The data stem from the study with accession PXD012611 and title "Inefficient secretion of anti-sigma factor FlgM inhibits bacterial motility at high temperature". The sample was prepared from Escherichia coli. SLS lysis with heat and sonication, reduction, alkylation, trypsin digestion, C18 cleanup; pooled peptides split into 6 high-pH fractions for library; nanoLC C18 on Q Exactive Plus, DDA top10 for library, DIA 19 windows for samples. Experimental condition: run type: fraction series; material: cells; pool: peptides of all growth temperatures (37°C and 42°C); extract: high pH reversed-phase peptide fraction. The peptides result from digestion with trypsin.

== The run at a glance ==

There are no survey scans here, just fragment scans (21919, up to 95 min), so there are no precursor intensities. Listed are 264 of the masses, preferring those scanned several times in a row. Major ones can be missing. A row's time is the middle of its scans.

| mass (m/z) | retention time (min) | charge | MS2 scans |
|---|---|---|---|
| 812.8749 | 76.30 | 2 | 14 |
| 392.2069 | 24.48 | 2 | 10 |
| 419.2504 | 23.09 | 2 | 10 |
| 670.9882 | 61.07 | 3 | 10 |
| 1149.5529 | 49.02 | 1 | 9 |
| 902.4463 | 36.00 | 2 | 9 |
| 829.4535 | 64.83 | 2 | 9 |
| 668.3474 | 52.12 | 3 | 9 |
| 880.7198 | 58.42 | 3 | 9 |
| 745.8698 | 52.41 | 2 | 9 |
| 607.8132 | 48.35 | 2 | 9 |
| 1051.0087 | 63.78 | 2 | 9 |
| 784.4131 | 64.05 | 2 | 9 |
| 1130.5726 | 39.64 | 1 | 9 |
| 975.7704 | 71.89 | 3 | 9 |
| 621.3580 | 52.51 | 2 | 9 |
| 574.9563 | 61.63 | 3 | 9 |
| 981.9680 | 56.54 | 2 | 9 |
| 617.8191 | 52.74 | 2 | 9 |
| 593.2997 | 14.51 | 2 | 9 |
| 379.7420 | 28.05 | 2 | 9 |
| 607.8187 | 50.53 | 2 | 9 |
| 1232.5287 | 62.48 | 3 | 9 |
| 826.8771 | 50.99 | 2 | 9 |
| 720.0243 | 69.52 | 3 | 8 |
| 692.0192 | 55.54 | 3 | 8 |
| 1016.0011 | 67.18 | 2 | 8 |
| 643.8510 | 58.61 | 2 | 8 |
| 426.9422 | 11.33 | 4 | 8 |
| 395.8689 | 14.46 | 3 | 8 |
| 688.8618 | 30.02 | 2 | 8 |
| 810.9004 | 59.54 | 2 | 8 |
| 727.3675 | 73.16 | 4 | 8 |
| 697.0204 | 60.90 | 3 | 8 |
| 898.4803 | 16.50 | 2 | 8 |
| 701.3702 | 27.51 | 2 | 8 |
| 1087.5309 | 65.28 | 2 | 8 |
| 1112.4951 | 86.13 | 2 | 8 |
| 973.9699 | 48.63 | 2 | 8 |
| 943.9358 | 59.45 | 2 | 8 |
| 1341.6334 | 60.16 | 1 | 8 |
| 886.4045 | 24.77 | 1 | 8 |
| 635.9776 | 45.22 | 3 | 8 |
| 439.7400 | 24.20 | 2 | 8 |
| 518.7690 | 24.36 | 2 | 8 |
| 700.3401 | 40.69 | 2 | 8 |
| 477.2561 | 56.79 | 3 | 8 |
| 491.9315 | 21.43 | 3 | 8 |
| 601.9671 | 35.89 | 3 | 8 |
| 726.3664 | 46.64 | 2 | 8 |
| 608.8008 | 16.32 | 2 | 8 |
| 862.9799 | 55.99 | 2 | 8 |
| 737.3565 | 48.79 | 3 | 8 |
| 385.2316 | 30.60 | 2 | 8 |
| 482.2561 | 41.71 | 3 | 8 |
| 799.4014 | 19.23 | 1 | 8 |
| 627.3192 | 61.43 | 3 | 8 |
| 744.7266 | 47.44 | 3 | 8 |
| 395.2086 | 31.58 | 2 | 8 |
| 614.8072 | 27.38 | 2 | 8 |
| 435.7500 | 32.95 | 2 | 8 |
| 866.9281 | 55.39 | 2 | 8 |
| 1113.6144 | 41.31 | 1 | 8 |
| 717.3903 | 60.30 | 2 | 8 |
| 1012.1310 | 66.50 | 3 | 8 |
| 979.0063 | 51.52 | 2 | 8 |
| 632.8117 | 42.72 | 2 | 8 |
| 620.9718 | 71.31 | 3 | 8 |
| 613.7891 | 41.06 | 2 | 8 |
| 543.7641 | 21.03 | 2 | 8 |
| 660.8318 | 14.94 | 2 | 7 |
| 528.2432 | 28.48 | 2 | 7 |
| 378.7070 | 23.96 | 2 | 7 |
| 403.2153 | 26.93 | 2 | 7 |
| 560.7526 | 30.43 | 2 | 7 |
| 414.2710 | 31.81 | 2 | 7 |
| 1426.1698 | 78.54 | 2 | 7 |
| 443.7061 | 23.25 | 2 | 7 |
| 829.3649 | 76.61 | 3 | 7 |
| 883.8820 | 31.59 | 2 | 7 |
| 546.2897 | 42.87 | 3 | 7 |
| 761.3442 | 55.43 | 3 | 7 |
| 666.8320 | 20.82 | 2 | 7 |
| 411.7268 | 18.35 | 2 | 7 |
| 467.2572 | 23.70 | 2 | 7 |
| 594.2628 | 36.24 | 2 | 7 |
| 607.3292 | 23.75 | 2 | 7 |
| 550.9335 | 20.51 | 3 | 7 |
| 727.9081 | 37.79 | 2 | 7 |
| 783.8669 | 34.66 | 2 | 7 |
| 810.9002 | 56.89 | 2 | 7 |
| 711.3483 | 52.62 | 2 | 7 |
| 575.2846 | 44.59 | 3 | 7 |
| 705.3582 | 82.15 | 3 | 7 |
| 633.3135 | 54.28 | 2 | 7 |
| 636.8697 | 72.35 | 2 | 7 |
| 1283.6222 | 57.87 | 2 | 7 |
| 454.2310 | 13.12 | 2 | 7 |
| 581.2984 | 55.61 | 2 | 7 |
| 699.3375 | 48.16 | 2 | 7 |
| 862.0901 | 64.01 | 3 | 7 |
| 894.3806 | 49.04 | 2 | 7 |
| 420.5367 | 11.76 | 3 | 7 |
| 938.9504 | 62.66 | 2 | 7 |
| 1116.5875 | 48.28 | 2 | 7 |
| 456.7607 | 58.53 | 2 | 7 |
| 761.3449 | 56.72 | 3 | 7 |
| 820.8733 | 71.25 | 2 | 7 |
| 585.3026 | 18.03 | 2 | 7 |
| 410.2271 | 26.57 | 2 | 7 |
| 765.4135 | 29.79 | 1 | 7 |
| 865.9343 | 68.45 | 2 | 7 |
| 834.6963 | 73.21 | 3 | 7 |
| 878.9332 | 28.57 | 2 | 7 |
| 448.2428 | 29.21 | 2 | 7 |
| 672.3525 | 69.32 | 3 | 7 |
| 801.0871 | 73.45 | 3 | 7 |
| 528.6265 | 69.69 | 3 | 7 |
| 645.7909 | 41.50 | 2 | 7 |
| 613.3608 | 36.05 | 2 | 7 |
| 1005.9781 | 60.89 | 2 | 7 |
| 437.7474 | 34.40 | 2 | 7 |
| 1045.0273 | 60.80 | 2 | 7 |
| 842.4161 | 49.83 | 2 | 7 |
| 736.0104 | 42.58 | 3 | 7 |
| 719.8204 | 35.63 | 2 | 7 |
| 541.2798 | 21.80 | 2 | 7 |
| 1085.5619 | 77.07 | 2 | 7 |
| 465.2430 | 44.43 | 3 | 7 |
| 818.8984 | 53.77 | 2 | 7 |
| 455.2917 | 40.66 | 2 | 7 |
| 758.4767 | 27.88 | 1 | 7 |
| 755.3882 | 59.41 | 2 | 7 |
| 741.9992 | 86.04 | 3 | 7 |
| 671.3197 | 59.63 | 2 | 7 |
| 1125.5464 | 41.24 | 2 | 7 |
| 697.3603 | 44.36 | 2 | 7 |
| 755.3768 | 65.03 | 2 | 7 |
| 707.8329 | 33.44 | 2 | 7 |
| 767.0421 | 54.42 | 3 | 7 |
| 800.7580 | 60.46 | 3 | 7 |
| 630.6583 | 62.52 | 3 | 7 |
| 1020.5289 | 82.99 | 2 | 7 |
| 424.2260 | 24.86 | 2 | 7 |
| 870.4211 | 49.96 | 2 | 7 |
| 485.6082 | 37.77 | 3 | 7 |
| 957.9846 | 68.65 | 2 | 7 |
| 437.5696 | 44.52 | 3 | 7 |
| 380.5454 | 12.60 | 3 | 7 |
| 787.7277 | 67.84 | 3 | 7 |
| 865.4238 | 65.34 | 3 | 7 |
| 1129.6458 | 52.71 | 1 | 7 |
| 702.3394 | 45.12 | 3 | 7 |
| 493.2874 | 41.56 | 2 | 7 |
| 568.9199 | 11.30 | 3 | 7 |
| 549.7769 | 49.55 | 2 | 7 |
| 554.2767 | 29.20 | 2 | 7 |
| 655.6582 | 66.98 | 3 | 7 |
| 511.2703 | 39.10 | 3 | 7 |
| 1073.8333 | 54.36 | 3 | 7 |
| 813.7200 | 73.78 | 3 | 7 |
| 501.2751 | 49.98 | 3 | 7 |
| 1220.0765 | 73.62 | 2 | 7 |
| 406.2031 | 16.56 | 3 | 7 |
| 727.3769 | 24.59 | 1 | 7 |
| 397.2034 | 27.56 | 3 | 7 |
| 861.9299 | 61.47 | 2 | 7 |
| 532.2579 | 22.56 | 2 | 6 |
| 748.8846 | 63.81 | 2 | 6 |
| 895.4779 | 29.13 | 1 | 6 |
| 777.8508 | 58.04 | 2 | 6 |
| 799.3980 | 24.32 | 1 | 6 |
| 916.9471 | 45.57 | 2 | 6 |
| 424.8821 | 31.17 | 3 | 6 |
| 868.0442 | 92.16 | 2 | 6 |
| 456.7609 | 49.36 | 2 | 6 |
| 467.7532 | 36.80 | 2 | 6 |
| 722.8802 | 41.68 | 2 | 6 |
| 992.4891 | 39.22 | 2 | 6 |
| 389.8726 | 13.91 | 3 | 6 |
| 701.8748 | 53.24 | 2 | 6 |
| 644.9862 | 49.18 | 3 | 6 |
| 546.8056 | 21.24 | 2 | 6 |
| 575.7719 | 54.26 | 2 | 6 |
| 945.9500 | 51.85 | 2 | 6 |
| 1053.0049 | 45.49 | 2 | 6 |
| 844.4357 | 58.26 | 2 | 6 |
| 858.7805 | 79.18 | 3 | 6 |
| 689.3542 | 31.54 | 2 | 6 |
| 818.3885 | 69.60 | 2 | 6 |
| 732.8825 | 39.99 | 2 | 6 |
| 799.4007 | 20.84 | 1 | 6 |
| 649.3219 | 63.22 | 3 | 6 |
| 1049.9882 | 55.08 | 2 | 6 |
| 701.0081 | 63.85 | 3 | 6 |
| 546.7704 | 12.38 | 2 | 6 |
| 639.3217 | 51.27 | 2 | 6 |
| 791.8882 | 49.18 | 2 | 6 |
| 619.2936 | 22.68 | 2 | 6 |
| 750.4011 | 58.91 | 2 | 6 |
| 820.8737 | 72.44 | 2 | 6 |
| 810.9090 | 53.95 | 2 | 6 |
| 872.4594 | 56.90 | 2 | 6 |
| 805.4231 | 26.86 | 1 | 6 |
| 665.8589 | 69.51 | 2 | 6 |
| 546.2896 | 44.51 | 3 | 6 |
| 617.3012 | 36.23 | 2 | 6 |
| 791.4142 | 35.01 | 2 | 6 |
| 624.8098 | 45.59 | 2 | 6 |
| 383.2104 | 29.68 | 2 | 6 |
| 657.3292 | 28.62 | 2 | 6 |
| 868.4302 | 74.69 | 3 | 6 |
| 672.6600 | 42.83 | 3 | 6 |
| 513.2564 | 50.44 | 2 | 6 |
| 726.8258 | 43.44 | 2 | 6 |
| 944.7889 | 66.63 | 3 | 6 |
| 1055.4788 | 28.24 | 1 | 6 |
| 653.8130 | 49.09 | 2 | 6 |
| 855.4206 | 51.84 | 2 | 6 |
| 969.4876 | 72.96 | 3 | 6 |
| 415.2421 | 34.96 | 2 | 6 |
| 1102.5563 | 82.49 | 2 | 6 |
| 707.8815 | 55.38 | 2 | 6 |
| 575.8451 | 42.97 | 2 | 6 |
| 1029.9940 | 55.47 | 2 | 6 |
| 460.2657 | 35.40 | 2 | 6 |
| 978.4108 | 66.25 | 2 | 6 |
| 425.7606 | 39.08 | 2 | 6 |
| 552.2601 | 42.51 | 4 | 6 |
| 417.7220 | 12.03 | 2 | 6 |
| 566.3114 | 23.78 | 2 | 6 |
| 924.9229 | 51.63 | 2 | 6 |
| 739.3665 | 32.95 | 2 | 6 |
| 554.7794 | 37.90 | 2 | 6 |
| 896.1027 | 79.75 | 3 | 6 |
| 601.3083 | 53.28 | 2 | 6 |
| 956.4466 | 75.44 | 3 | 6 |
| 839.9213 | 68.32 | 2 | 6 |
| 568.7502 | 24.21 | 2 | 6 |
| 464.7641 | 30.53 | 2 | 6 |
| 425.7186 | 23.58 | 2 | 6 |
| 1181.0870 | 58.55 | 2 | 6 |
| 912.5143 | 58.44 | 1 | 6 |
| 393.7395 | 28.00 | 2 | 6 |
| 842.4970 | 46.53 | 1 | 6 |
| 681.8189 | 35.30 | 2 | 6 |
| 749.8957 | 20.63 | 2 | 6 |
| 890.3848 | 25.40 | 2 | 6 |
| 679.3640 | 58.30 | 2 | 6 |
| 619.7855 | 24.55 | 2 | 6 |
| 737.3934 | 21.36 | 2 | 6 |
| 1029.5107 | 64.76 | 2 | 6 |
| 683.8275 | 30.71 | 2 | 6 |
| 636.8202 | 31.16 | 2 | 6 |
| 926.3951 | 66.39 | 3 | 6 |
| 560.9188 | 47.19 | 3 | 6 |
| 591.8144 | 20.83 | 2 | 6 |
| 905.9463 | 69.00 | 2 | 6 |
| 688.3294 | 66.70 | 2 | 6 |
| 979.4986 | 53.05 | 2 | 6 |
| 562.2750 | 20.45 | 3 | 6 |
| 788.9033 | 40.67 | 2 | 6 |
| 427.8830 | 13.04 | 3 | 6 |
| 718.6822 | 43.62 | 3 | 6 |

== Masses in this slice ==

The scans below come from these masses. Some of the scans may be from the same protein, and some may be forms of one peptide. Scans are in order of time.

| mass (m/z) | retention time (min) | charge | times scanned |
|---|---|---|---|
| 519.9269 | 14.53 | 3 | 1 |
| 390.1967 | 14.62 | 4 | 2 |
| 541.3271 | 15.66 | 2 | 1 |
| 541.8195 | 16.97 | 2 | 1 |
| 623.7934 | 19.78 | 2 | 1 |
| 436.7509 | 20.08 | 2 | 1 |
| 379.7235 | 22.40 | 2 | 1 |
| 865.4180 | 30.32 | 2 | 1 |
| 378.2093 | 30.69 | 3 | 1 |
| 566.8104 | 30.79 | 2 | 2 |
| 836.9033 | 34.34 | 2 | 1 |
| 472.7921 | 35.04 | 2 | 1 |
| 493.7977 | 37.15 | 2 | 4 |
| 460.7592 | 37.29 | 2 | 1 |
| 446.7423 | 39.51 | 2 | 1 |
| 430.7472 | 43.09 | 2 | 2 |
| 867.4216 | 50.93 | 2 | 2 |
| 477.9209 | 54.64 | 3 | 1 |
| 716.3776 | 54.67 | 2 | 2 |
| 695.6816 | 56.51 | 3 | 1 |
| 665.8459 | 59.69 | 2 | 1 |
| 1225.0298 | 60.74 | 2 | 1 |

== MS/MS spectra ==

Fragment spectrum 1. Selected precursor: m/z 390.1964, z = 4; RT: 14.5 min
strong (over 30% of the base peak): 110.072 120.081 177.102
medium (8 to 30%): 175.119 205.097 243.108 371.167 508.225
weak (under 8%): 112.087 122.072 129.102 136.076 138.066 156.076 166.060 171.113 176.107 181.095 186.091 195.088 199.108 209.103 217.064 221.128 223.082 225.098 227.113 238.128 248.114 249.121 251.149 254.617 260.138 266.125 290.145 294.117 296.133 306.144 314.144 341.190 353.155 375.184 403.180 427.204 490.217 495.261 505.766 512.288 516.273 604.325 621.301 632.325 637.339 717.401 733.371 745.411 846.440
Assignments:
  120.081 imm. F
  110.072 imm. H
  177.102 a(2)
  205.097 b(2)
  243.108 y(2)
  508.225 y(5)
  371.167 y(4)
  266.125 int. HGA
  632.325 int. PSRPGH
  225.098 y(2)-H2O
  353.155 y(4)-H2O
  195.088 int. GH
  171.113 int. TP-CO
  221.128 int. FT-CO
  181.095 int. TP-H2O
  490.217 y(5)-H2O
  314.144 y(3)
  254.617 y(5)^2
  112.087 imm. R-NH3
  249.121 int. FT
  306.144 b(3)
  251.149 int. HL
  341.190 int. PSR
  209.103 int. AH
  296.133 y(3)-H2O
  199.108 int. TP
Ranked matches:
#1 GFTPSRPGHLHGAHS: 99%

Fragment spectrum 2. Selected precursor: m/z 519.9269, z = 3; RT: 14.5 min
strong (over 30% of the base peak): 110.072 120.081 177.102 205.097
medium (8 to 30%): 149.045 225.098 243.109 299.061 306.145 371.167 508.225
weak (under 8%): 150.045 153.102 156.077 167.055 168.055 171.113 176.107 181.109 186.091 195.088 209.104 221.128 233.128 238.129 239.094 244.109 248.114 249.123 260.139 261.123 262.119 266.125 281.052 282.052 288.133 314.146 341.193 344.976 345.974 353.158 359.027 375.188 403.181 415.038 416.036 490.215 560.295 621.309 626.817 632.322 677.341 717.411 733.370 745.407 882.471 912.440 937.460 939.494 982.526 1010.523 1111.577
The same neutral mass as scan 1, in a different charge state and at about the same time. Recurring here: scan 1's b(2), b(3), y(2), y(3), y(4) and y(5).
Assignments:
  177.102 a(2)
  120.081 imm. F
  110.072 imm. H
  205.097 b(2)
  243.109 y(2)
  371.167 y(4)
  508.225 y(5)
  306.145 b(3)
  225.098 y(2)-H2O
  266.125 int. HGA
  626.817 y(12)^2
  341.193 int. PSR
  632.322 int. PSRPGH
  912.440 y(9)
  314.146 y(3)
  209.104 int. AH
  621.309 y(6)
  353.158 y(4)-H2O
  195.088 int. GH
  490.215 y(5)-H2O
  221.128 int. FT-CO
  249.123 int. FT
  244.109 y(2)+i
  403.181 int. HGAH
  181.109 int. AH-CO
  288.133 b(3)-H2O
  937.460 b(9)
  677.341 y(13)^2
Ranked matches:
#1 GFTPSRPGHLHGAHS: 99%

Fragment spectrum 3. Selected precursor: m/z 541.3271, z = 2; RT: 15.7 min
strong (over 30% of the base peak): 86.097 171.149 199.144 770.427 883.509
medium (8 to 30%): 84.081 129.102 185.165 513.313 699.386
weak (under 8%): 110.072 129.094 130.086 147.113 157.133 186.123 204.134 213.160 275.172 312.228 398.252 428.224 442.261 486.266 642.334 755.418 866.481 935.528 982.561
Assignments:
  171.149 a(2)
  199.144 b(2)
  86.097 imm. L/I
  883.509 y(9)
  770.427 y(8)
  699.386 y(7)
  84.081 imm. K-NH3
  129.102 y(1)-H2O
  185.165 int. VI-CO
  147.113 y(1)
  312.228 b(3)
  130.086 y(1)-NH3
  204.134 y(2)
  486.266 y(5)
  866.481 y(9)-NH3
  275.172 y(3)
  442.261 y(9)^2
  213.160 int. VI
  398.252 int. IAGR
  935.528 b(10)
  186.123 y(2)-H2O
Ranked matches:
#1 VVIAGRPNAGK: 99%

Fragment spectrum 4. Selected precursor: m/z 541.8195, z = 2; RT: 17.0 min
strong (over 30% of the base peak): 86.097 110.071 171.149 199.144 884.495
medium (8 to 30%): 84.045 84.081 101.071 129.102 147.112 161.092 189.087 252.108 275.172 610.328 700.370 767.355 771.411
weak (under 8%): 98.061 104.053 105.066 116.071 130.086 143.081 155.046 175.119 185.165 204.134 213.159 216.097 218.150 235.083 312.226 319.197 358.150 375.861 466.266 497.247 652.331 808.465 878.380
Compared with scan 3, the neutral mass is about 0.98 Da heavier. Recurring here: scan 3's b(2), b(3), y(1), y(2) and y(3). Shifted by that mass: scan 3's y(7) to 700.370, y(8) to 771.411, y(9) to 884.495.
Assignments:
  171.149 a(2)
  86.097 imm. L/I
  199.144 b(2)
  884.495 y(9)
  771.411 y(8)
  84.081 imm. K-NH3
  129.102 y(1)-H2O
  147.112 y(1)
  700.370 y(7)
  275.172 y(3)
  185.165 int. VI-CO
  130.086 y(1)-NH3
  808.465 b(8)
  312.226 b(3)
  204.134 y(2)
  213.159 int. VI
Ranked matches:
#1 VVIAGRPN(deam)AGK: 95%

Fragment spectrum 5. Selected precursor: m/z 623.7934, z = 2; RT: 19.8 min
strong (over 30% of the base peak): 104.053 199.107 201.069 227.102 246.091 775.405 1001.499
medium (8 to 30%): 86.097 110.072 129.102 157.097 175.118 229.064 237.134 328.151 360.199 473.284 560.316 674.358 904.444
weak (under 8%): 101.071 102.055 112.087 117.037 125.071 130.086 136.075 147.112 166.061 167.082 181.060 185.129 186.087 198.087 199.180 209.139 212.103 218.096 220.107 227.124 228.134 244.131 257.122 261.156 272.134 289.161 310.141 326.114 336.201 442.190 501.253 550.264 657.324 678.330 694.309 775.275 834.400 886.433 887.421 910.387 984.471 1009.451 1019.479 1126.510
Assignments:
  104.053 imm. M
  1001.499 y(9)
  775.405 y(7)
  227.102 int. PE
  199.107 int. PE-CO
  246.091 b(2)
  904.444 y(8)
  229.064 b(2)-NH3
  360.199 y(3)
  674.358 y(6)
  175.118 y(1)
  86.097 imm. L/I
  560.316 y(5)
  328.151 int. PET
  473.284 y(4)
  218.096 a(2)
  501.253 y(9)^2
  289.161 y(2)
  984.471 y(9)-NH3
  886.433 y(8)-H2O
  212.103 int. NP
  442.190 int. NPET
  887.421 y(8)-NH3
  112.087 imm. R-NH3
  326.114 b(3)-NH3
  102.055 imm. E
  310.141 int. PET-H2O
  186.087 int. AN
  185.129 int. IA
  272.134 y(2)-NH3
Ranked matches:
#1 MNPETNSIANR: 99%

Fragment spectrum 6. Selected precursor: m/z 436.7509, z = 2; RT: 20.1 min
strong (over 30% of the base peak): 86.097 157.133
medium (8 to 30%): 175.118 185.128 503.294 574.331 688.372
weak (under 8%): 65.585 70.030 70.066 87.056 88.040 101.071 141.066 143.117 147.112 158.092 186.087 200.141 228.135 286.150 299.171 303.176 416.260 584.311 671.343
Assignments:
  157.133 a(2)
  86.097 imm. L/I
  688.372 y(6)
  185.128 b(2)
  503.294 y(4)
  574.331 y(5)
  175.118 y(1)
  87.056 imm. N
  158.092 y(1)-NH3
  299.171 b(3)
  671.343 y(6)-NH3
  186.087 int. NA
  303.176 y(2)
  200.141 int. IN-CO
  416.260 y(3)
  286.150 y(2)-NH3
  228.135 int. IN
  101.071 imm. Q
Ranked matches:
#1 AINASLQR: 99%

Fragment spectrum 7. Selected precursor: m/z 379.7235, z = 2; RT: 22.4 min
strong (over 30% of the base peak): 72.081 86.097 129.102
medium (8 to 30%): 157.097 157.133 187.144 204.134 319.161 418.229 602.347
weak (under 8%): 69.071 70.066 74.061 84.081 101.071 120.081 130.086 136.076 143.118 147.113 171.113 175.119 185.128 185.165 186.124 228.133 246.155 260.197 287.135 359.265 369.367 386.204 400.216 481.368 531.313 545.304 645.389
Assignments:
  129.102 a(2)
  86.097 imm. L/I
  72.081 imm. V
  157.097 b(2)
  204.134 y(2)
  319.161 y(3)
  157.133 int. AL-CO
  602.347 y(6)
  418.229 y(4)
  185.128 int. AL
  228.133 b(3)
  143.118 int. VA-CO
  84.081 imm. K-NH3
  147.113 y(1)
  531.313 y(5)
  171.113 int. VA
  130.086 y(1)-NH3
  400.216 y(4)-H2O
  186.124 y(2)-H2O
Ranked matches:
#1 GVALVDGK: 99%

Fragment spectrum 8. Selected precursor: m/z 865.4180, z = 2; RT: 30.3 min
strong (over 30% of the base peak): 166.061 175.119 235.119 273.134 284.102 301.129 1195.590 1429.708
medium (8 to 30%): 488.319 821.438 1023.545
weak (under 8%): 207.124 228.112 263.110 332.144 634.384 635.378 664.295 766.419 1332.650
Assignments:
  301.129 b(2)
  235.119 int. HP
  1429.708 y(13)
  1195.590 y(11)
  175.119 y(1)
  273.134 a(2)
  488.319 y(4)
  1023.545 y(9)
  1332.650 y(12)
  207.124 int. HP-CO
Ranked matches:
#1 YHPHGDSAVYDTIVR: 99%

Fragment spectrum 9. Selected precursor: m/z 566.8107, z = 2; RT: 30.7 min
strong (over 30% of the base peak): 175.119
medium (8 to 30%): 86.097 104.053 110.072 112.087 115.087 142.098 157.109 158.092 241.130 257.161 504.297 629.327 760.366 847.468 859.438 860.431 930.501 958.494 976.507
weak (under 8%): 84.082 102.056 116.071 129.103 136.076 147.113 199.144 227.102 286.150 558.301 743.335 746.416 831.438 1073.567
Assignments:
  175.119 y(1)
  104.053 imm. M
  859.438 b(7)
  257.161 y(2)-NH3
  760.366 b(6)
  112.087 imm. R-NH3
  958.494 b(8)
  847.468 y(7)
  629.327 b(5)
  158.092 y(1)-NH3
  86.097 imm. L/I
  976.507 y(8)
  157.109 y(1)-H2O
  504.297 y(4)
  930.501 a(8)
  102.056 imm. E
  743.335 b(6)-NH3
  831.438 a(7)
  746.416 y(6)
  558.301 parent-NH3^2
  199.144 int. VV
  286.150 b(2)
Ranked matches:
#1 RETLEMVVR: 99%

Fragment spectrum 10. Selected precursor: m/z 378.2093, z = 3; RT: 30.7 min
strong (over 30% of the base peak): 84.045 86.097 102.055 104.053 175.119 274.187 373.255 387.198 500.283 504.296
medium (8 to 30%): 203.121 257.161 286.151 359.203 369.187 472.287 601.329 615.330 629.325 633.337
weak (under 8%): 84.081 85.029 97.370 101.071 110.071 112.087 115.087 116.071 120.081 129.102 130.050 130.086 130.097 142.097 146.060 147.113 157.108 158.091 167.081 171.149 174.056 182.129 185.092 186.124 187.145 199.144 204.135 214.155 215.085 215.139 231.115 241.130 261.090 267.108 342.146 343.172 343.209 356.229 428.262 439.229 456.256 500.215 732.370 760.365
The same neutral mass as scan 9, at another charge and at about the same time. Recurring here: that scan's b(2), b(5), b(6), y(1) and y(4).
Assignments:
  86.097 imm. L/I
  102.055 imm. E
  104.053 imm. M
  175.119 y(1)
  387.198 b(3)
  373.255 y(3)
  84.045 imm. E-H2O
  504.296 y(4)
  274.187 y(2)
  500.283 b(4)
  629.325 b(5)
  472.287 a(4)
  257.161 y(2)-NH3
  633.337 y(5)
  359.203 a(3)
  615.330 y(5)-H2O
  203.121 int. MV-CO
  286.151 b(2)
  369.187 b(3)-H2O
  601.329 a(5)
  158.091 y(1)-NH3
  231.115 int. MV
  112.087 imm. R-NH3
  760.365 b(6)
  171.149 int. VV-CO
  157.108 y(1)-H2O
  199.144 int. VV
  356.229 y(3)-NH3
  187.145 int. TL-CO
  215.139 int. TL
  732.370 a(6)
  261.090 int. EM
Ranked matches:
#1 RETLEMVVR: 99%

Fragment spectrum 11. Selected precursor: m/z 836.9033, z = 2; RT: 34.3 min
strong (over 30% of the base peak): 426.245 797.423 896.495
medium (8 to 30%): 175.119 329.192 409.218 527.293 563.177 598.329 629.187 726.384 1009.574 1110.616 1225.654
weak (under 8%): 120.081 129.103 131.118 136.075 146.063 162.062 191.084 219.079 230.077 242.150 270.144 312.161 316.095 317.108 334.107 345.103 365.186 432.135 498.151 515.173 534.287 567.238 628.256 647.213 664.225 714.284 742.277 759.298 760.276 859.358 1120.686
Assignments:
  426.245 y(4)
  896.495 y(9)
  797.423 y(8)
  598.329 y(6)
  1009.574 y(10)
  527.293 y(5)
  726.384 y(7)
  1110.616 y(11)
  409.218 y(4)-NH3
  329.192 y(3)
  1225.654 y(12)
  175.119 y(1)
  563.177 b(5)
  432.135 int. SDND
  219.079 b(2)
  317.108 int. SDN
  664.225 b(6)
  759.298 b(7)-H2O
  230.077 int. DN
  760.276 b(7)-NH3
  345.103 int. DND
  312.161 y(3)-NH3
  191.084 a(2)
  316.095 b(3)-H2O
  859.358 b(8)-NH3
  334.107 b(3)
  270.144 int. ATP
Ranked matches:
#1 MSDNDTIVAQATPPGR: 99%

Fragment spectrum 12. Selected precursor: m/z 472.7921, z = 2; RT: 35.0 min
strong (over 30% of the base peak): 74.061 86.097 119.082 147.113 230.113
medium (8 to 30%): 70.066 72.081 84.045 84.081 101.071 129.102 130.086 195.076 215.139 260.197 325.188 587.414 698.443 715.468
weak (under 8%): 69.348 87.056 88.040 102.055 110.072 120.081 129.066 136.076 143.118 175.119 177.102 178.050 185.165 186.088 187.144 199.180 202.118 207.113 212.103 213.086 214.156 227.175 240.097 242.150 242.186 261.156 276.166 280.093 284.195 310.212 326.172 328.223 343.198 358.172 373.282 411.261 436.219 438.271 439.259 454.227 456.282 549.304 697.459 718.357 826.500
Assignments:
  74.061 a(1)
  86.097 imm. L/I
  147.113 y(1)
  230.113 b(2)
  101.071 imm. Q
  130.086 y(1)-NH3
  84.045 imm. Q-NH3
  84.081 imm. K-NH3
  129.102 y(1)-H2O
  715.468 y(6)
  260.197 y(2)
  587.414 y(5)
  698.443 y(6)-NH3
  325.188 int. QIT-H2O
  215.139 int. IT
  212.103 b(2)-H2O
  373.282 y(3)
  456.282 int. QITL
  343.198 int. QIT
  697.459 y(6)-H2O
  358.172 b(3)
  242.150 int. QI
  202.118 a(2)
  214.156 int. QI-CO
  826.500 y(7)-NH3
  310.212 int. ITL-H2O
  199.180 int. LI-CO
  213.086 b(2)-NH3
  328.223 int. ITL
  187.144 int. IT-CO
  227.175 int. LI
  454.227 b(4)-NH3
  242.186 y(2)-H2O
Ranked matches:
#1 TQQITLIK: 99%

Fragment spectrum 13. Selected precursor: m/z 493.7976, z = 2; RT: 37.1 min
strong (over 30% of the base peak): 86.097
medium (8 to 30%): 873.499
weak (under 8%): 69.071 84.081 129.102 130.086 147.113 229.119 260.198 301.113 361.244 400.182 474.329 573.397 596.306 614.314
Compared with scan 12, this peptide measures about 42.01 Da heavier. Shared peaks include scan 12's y(1) and y(2). Moved by the same mass: that scan's b(3) to 400.182.
Assignments:
  86.097 imm. L/I
  147.113 y(1)
  400.182 b(3)
  474.329 y(4)
  129.102 y(1)-H2O
  130.086 y(1)-NH3
  84.081 imm. K-NH3
  596.306 b(5)-H2O
  260.198 y(2)
  614.314 b(5)
Ranked matches:
#1 (ac)-TQQITLIK: 99%

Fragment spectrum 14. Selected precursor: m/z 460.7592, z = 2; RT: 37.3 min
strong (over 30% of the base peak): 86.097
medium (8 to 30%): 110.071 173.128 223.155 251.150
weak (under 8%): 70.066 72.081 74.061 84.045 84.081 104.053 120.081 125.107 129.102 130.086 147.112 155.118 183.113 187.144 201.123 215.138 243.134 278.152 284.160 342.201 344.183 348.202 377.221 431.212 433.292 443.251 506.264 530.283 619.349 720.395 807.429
Assignments:
  86.097 imm. L/I
  173.128 a(2)
  278.152 y(2)
  147.112 y(1)
  201.123 b(2)
  720.395 y(6)
  807.429 y(7)
  72.081 imm. V
  129.102 y(1)-H2O
  506.264 y(4)
  84.045 imm. E-H2O
  74.061 imm. T
  344.183 int. TLE
  187.144 int. TL-CO
  377.221 y(3)
  215.138 int. TL
  619.349 y(5)
  84.081 imm. K-NH3
  431.212 int. STLE
  284.160 b(3)-H2O
  130.086 y(1)-NH3
  243.134 int. LE
  342.201 int. LEV
  104.053 imm. M
  443.251 int. TLEV
  183.113 b(2)-H2O
Ranked matches:
#1 LSTLEVMK: 99%

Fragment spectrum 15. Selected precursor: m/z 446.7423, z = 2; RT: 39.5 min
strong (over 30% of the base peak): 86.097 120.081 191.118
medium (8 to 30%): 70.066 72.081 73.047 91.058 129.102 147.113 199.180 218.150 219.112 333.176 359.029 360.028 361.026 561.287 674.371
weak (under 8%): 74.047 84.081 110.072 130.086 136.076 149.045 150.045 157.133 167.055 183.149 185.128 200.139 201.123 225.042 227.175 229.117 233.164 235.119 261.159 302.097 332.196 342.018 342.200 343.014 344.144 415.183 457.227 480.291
Assignments:
  120.081 imm. F
  191.118 a(2)
  86.097 imm. L/I
  219.112 b(2)
  218.150 y(2)
  674.371 y(6)
  561.287 y(5)
  129.102 y(1)-H2O
  147.113 y(1)
  199.180 int. LI-CO
  333.176 y(3)
  233.164 int. FL-CO
  227.175 int. LI
  84.081 imm. K-NH3
  344.144 int. IDD
  130.086 y(1)-NH3
  415.183 int. IDDA
  261.159 int. FL
  302.097 int. DDA
  201.123 y(2)-NH3
  200.139 y(2)-H2O
  457.227 int. LIDD
  229.117 int. ID
  332.196 b(3)
  342.200 int. LID
Ranked matches:
#1 AFLIDDAK: 99%

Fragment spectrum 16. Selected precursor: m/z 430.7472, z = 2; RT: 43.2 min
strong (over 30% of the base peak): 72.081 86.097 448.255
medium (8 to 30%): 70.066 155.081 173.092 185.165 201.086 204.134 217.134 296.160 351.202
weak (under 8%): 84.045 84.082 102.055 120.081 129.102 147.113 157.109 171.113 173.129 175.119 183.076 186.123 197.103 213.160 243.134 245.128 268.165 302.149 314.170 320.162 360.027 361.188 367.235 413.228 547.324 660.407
Assignments:
  72.081 imm. V
  86.097 imm. L/I
  448.255 y(4)
  204.134 y(2)
  173.092 a(2)
  70.066 imm. P
  201.086 b(2)
  185.165 int. LV-CO
  296.160 b(3)-H2O
  217.134 int. PF-CO
  351.202 y(3)
  183.076 b(2)-H2O
  102.055 a(1)
  245.128 int. PF
  129.102 y(1)-H2O
  547.324 y(5)
  302.149 int. PFG
  120.081 imm. F
  84.045 imm. E-H2O
  186.123 y(2)-H2O
  147.113 y(1)
  314.170 b(3)
  213.160 int. LV
  84.082 imm. K-NH3
  660.407 y(6)
Ranked matches:
#1 EALVPFGK: 99%

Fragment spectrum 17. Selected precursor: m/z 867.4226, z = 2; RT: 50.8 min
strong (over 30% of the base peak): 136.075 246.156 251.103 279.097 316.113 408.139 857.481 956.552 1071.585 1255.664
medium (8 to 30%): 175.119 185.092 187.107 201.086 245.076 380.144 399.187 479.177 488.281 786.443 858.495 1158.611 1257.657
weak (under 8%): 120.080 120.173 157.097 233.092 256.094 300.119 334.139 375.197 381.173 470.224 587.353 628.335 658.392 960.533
Assignments: no ion series assigned
Ranked matches: unassigned
Several fragments fit a peptide of similar m/z: YDEAPSNVAQAVIEAR (2+, m/z 866.92): y(1) 175.119, y(2) 246.156, b(2) 279.097, y(3) 375.197, b(3) 408.139, b(4) 479.177, y(4) 488.281, y(5) 587.353, y(6) 658.392, y(7) 786.443, y(8) 857.481, y(9) 956.552

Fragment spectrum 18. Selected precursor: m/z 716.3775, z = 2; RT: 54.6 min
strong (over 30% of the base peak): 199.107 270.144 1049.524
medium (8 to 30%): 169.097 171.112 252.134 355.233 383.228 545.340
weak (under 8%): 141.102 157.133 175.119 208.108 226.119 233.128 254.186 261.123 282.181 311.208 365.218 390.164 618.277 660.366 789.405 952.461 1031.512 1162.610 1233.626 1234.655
Assignments:
  270.144 b(3)
  1049.524 y(9)
  199.107 b(2)
  355.233 a(4)
  383.228 b(4)
  169.097 int. PA
  171.112 a(2)
  545.340 y(5)
  252.134 b(3)-H2O
  282.181 int. PAI
  233.128 int. PY-CO
  789.405 y(7)
  175.119 y(1)
  141.102 int. PA-CO
  365.218 b(4)-H2O
  1162.610 y(10)
  660.366 y(6)
  261.123 int. PY
  1031.512 y(9)-H2O
  618.277 int. PYEDL
  390.164 int. PYE
Ranked matches:
#1 TPAIPYEDLSVAR: 99%

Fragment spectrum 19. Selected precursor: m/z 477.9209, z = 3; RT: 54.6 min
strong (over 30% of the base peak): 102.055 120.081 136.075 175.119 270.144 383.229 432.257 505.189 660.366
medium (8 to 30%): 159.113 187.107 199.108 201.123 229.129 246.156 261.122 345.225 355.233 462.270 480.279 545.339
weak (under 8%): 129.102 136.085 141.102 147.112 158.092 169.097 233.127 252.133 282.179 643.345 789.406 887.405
The same neutral mass as scan 18, at another charge and at about the same time. Shared peaks include that scan's b(2), b(3), b(4), y(1), y(5), y(6) and y(7).
Assignments:
  432.257 y(4)
  136.075 imm. Y
  102.055 imm. E
  270.144 b(3)
  383.229 b(4)
  660.366 y(6)
  175.119 y(1)
  505.189 int. PYED
  345.225 y(3)
  199.108 b(2)
  246.156 y(2)
  201.123 int. LS
  545.339 y(5)
  229.129 y(2)-NH3
  355.233 a(4)
  187.107 int. SV
  480.279 b(5)
  159.113 int. SV-CO
  462.270 b(5)-H2O
  261.122 int. PY
  233.127 int. PY-CO
  789.406 y(7)
  282.179 int. PAI
  169.097 int. PA
  158.092 y(1)-NH3
  643.345 b(6)
  252.133 b(3)-H2O
  141.102 int. PA-CO
Ranked matches:
#1 TPAIPYEDLSVAR: 99%

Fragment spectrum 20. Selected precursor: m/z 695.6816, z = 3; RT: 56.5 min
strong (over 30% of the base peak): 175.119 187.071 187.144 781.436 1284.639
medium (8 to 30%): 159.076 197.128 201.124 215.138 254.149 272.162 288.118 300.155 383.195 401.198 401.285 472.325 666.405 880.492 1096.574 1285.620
Assignments:
  781.436 y(7)
  187.071 b(2)
  1284.639 y(12)
  175.119 y(1)
  187.144 int. IT-CO
  666.405 y(6)
  401.198 b(4)
  880.492 y(8)
  1096.574 y(10)
  288.118 int. TGE
  159.076 a(2)
  401.285 y(3)
  215.138 int. IT
  197.128 int. IT-H2O
  300.155 b(3)
  383.195 b(4)-H2O
  472.325 y(4)
  272.162 a(3)
Ranked matches:
#1 ADITGETLGMSEVN(deam)GHALIR: 99%

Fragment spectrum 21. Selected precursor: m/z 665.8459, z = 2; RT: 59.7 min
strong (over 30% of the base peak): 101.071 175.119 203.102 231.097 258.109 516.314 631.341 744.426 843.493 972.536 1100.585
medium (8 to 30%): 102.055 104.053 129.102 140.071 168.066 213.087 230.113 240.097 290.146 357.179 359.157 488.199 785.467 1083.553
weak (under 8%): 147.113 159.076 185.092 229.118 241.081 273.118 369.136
Assignments:
  101.071 imm. Q
  203.102 a(2)
  175.119 y(1)
  744.426 y(6)
  231.097 b(2)
  631.341 y(5)
  843.493 y(7)
  972.536 y(8)
  258.109 int. EQ
  516.314 y(4)
  1100.585 y(9)
  488.199 b(4)
  102.055 imm. E
  240.097 int. EQ-H2O
  290.146 y(2)
  359.157 b(3)
  230.113 int. EQ-CO
  357.179 int. QEV
  213.087 b(2)-H2O
  273.118 y(2)-NH3
  229.118 int. EV
Ranked matches:
#1 TEQEVLDLIDR: 99%

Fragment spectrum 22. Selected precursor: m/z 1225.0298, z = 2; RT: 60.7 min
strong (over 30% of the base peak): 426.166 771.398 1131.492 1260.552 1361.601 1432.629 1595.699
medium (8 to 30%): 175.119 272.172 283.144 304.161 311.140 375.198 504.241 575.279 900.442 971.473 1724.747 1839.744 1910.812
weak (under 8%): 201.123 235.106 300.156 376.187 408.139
Assignments:
  771.398 y(7)
  426.166 b(3)
  1361.601 y(12)
  1432.629 y(13)
  1595.699 y(14)
  1260.552 y(11)
  175.119 y(1)
  375.198 y(3)
  575.279 y(5)
  283.144 a(2)
  1910.812 y(17)
  900.442 y(8)
  971.473 y(9)
  311.140 b(2)
  504.241 y(4)
  304.161 y(2)
  1724.747 y(15)
  376.187 int. FDI
  408.139 int. DEY
  235.106 int. YA
  300.156 int. DIA
Ranked matches:
#1 YFDIADEYATEC(cam)AEPVAEAER: 99%

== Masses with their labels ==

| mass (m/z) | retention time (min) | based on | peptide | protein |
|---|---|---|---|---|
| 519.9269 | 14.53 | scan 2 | GFTPSRPGHLHGAHS | dadA |
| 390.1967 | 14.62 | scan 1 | GFTPSRPGHLHGAHS | dadA |
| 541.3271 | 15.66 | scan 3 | VVIAGRPNAGK | mnmE |
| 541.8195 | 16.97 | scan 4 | VVIAGRPN(deam)AGK | mnmE |
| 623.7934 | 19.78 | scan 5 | MNPETNSIANR | nuoA |
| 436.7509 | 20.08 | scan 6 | AINASLQR | pyrF |
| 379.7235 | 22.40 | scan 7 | GVALVDGK | fabZ |
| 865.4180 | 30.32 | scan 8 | YHPHGDSAVYDTIVR | gyrA |
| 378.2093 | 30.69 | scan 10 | RETLEMVVR | dadA |
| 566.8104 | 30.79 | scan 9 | RETLEMVVR | dadA |
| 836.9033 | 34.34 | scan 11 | MSDNDTIVAQATPPGR | mnmE |
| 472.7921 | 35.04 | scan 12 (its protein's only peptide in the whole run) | TQQITLIK | nudK (rests on one peptide) |
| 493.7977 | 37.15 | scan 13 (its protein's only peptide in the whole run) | (ac)-TQQITLIK | nudK (rests on one peptide) |
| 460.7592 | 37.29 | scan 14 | LSTLEVMK | pdxH |
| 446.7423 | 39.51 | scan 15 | AFLIDDAK | ispH |
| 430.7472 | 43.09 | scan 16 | EALVPFGK | pyrF |
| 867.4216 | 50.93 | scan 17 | unassigned | - |
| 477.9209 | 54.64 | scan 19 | TPAIPYEDLSVAR | dadA |
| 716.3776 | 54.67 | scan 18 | TPAIPYEDLSVAR | dadA |
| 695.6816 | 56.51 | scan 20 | ADITGETLGMSEVN(deam)GHALIR | mnmE |
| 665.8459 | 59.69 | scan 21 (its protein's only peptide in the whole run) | TEQEVLDLIDR | ulaC (rests on one peptide) |
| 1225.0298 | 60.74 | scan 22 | YFDIADEYATEC(cam)AEPVAEAER | ymjA |

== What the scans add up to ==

- Scans 1, 2, 9, 10, 18 and 19: 3 peptides of D-amino acid dehydrogenase (dadA, P0A6J7). These scans cover residues 328-336, 402-414 and 418-432 of its 432 residues.
- Scans 3, 4, 11 and 20: 3 peptides of tRNA modification GTPase MnmE (mnmE, Q8XB41). These scans cover residues 1-16, 219-229 and 337-356 of its 454 residues.
- Scans 6 and 16: 2 peptides of Orotidine 5'-phosphate decarboxylase (pyrF, P58640). These scans cover residues 112-119 and 236-243 of its 245 residues.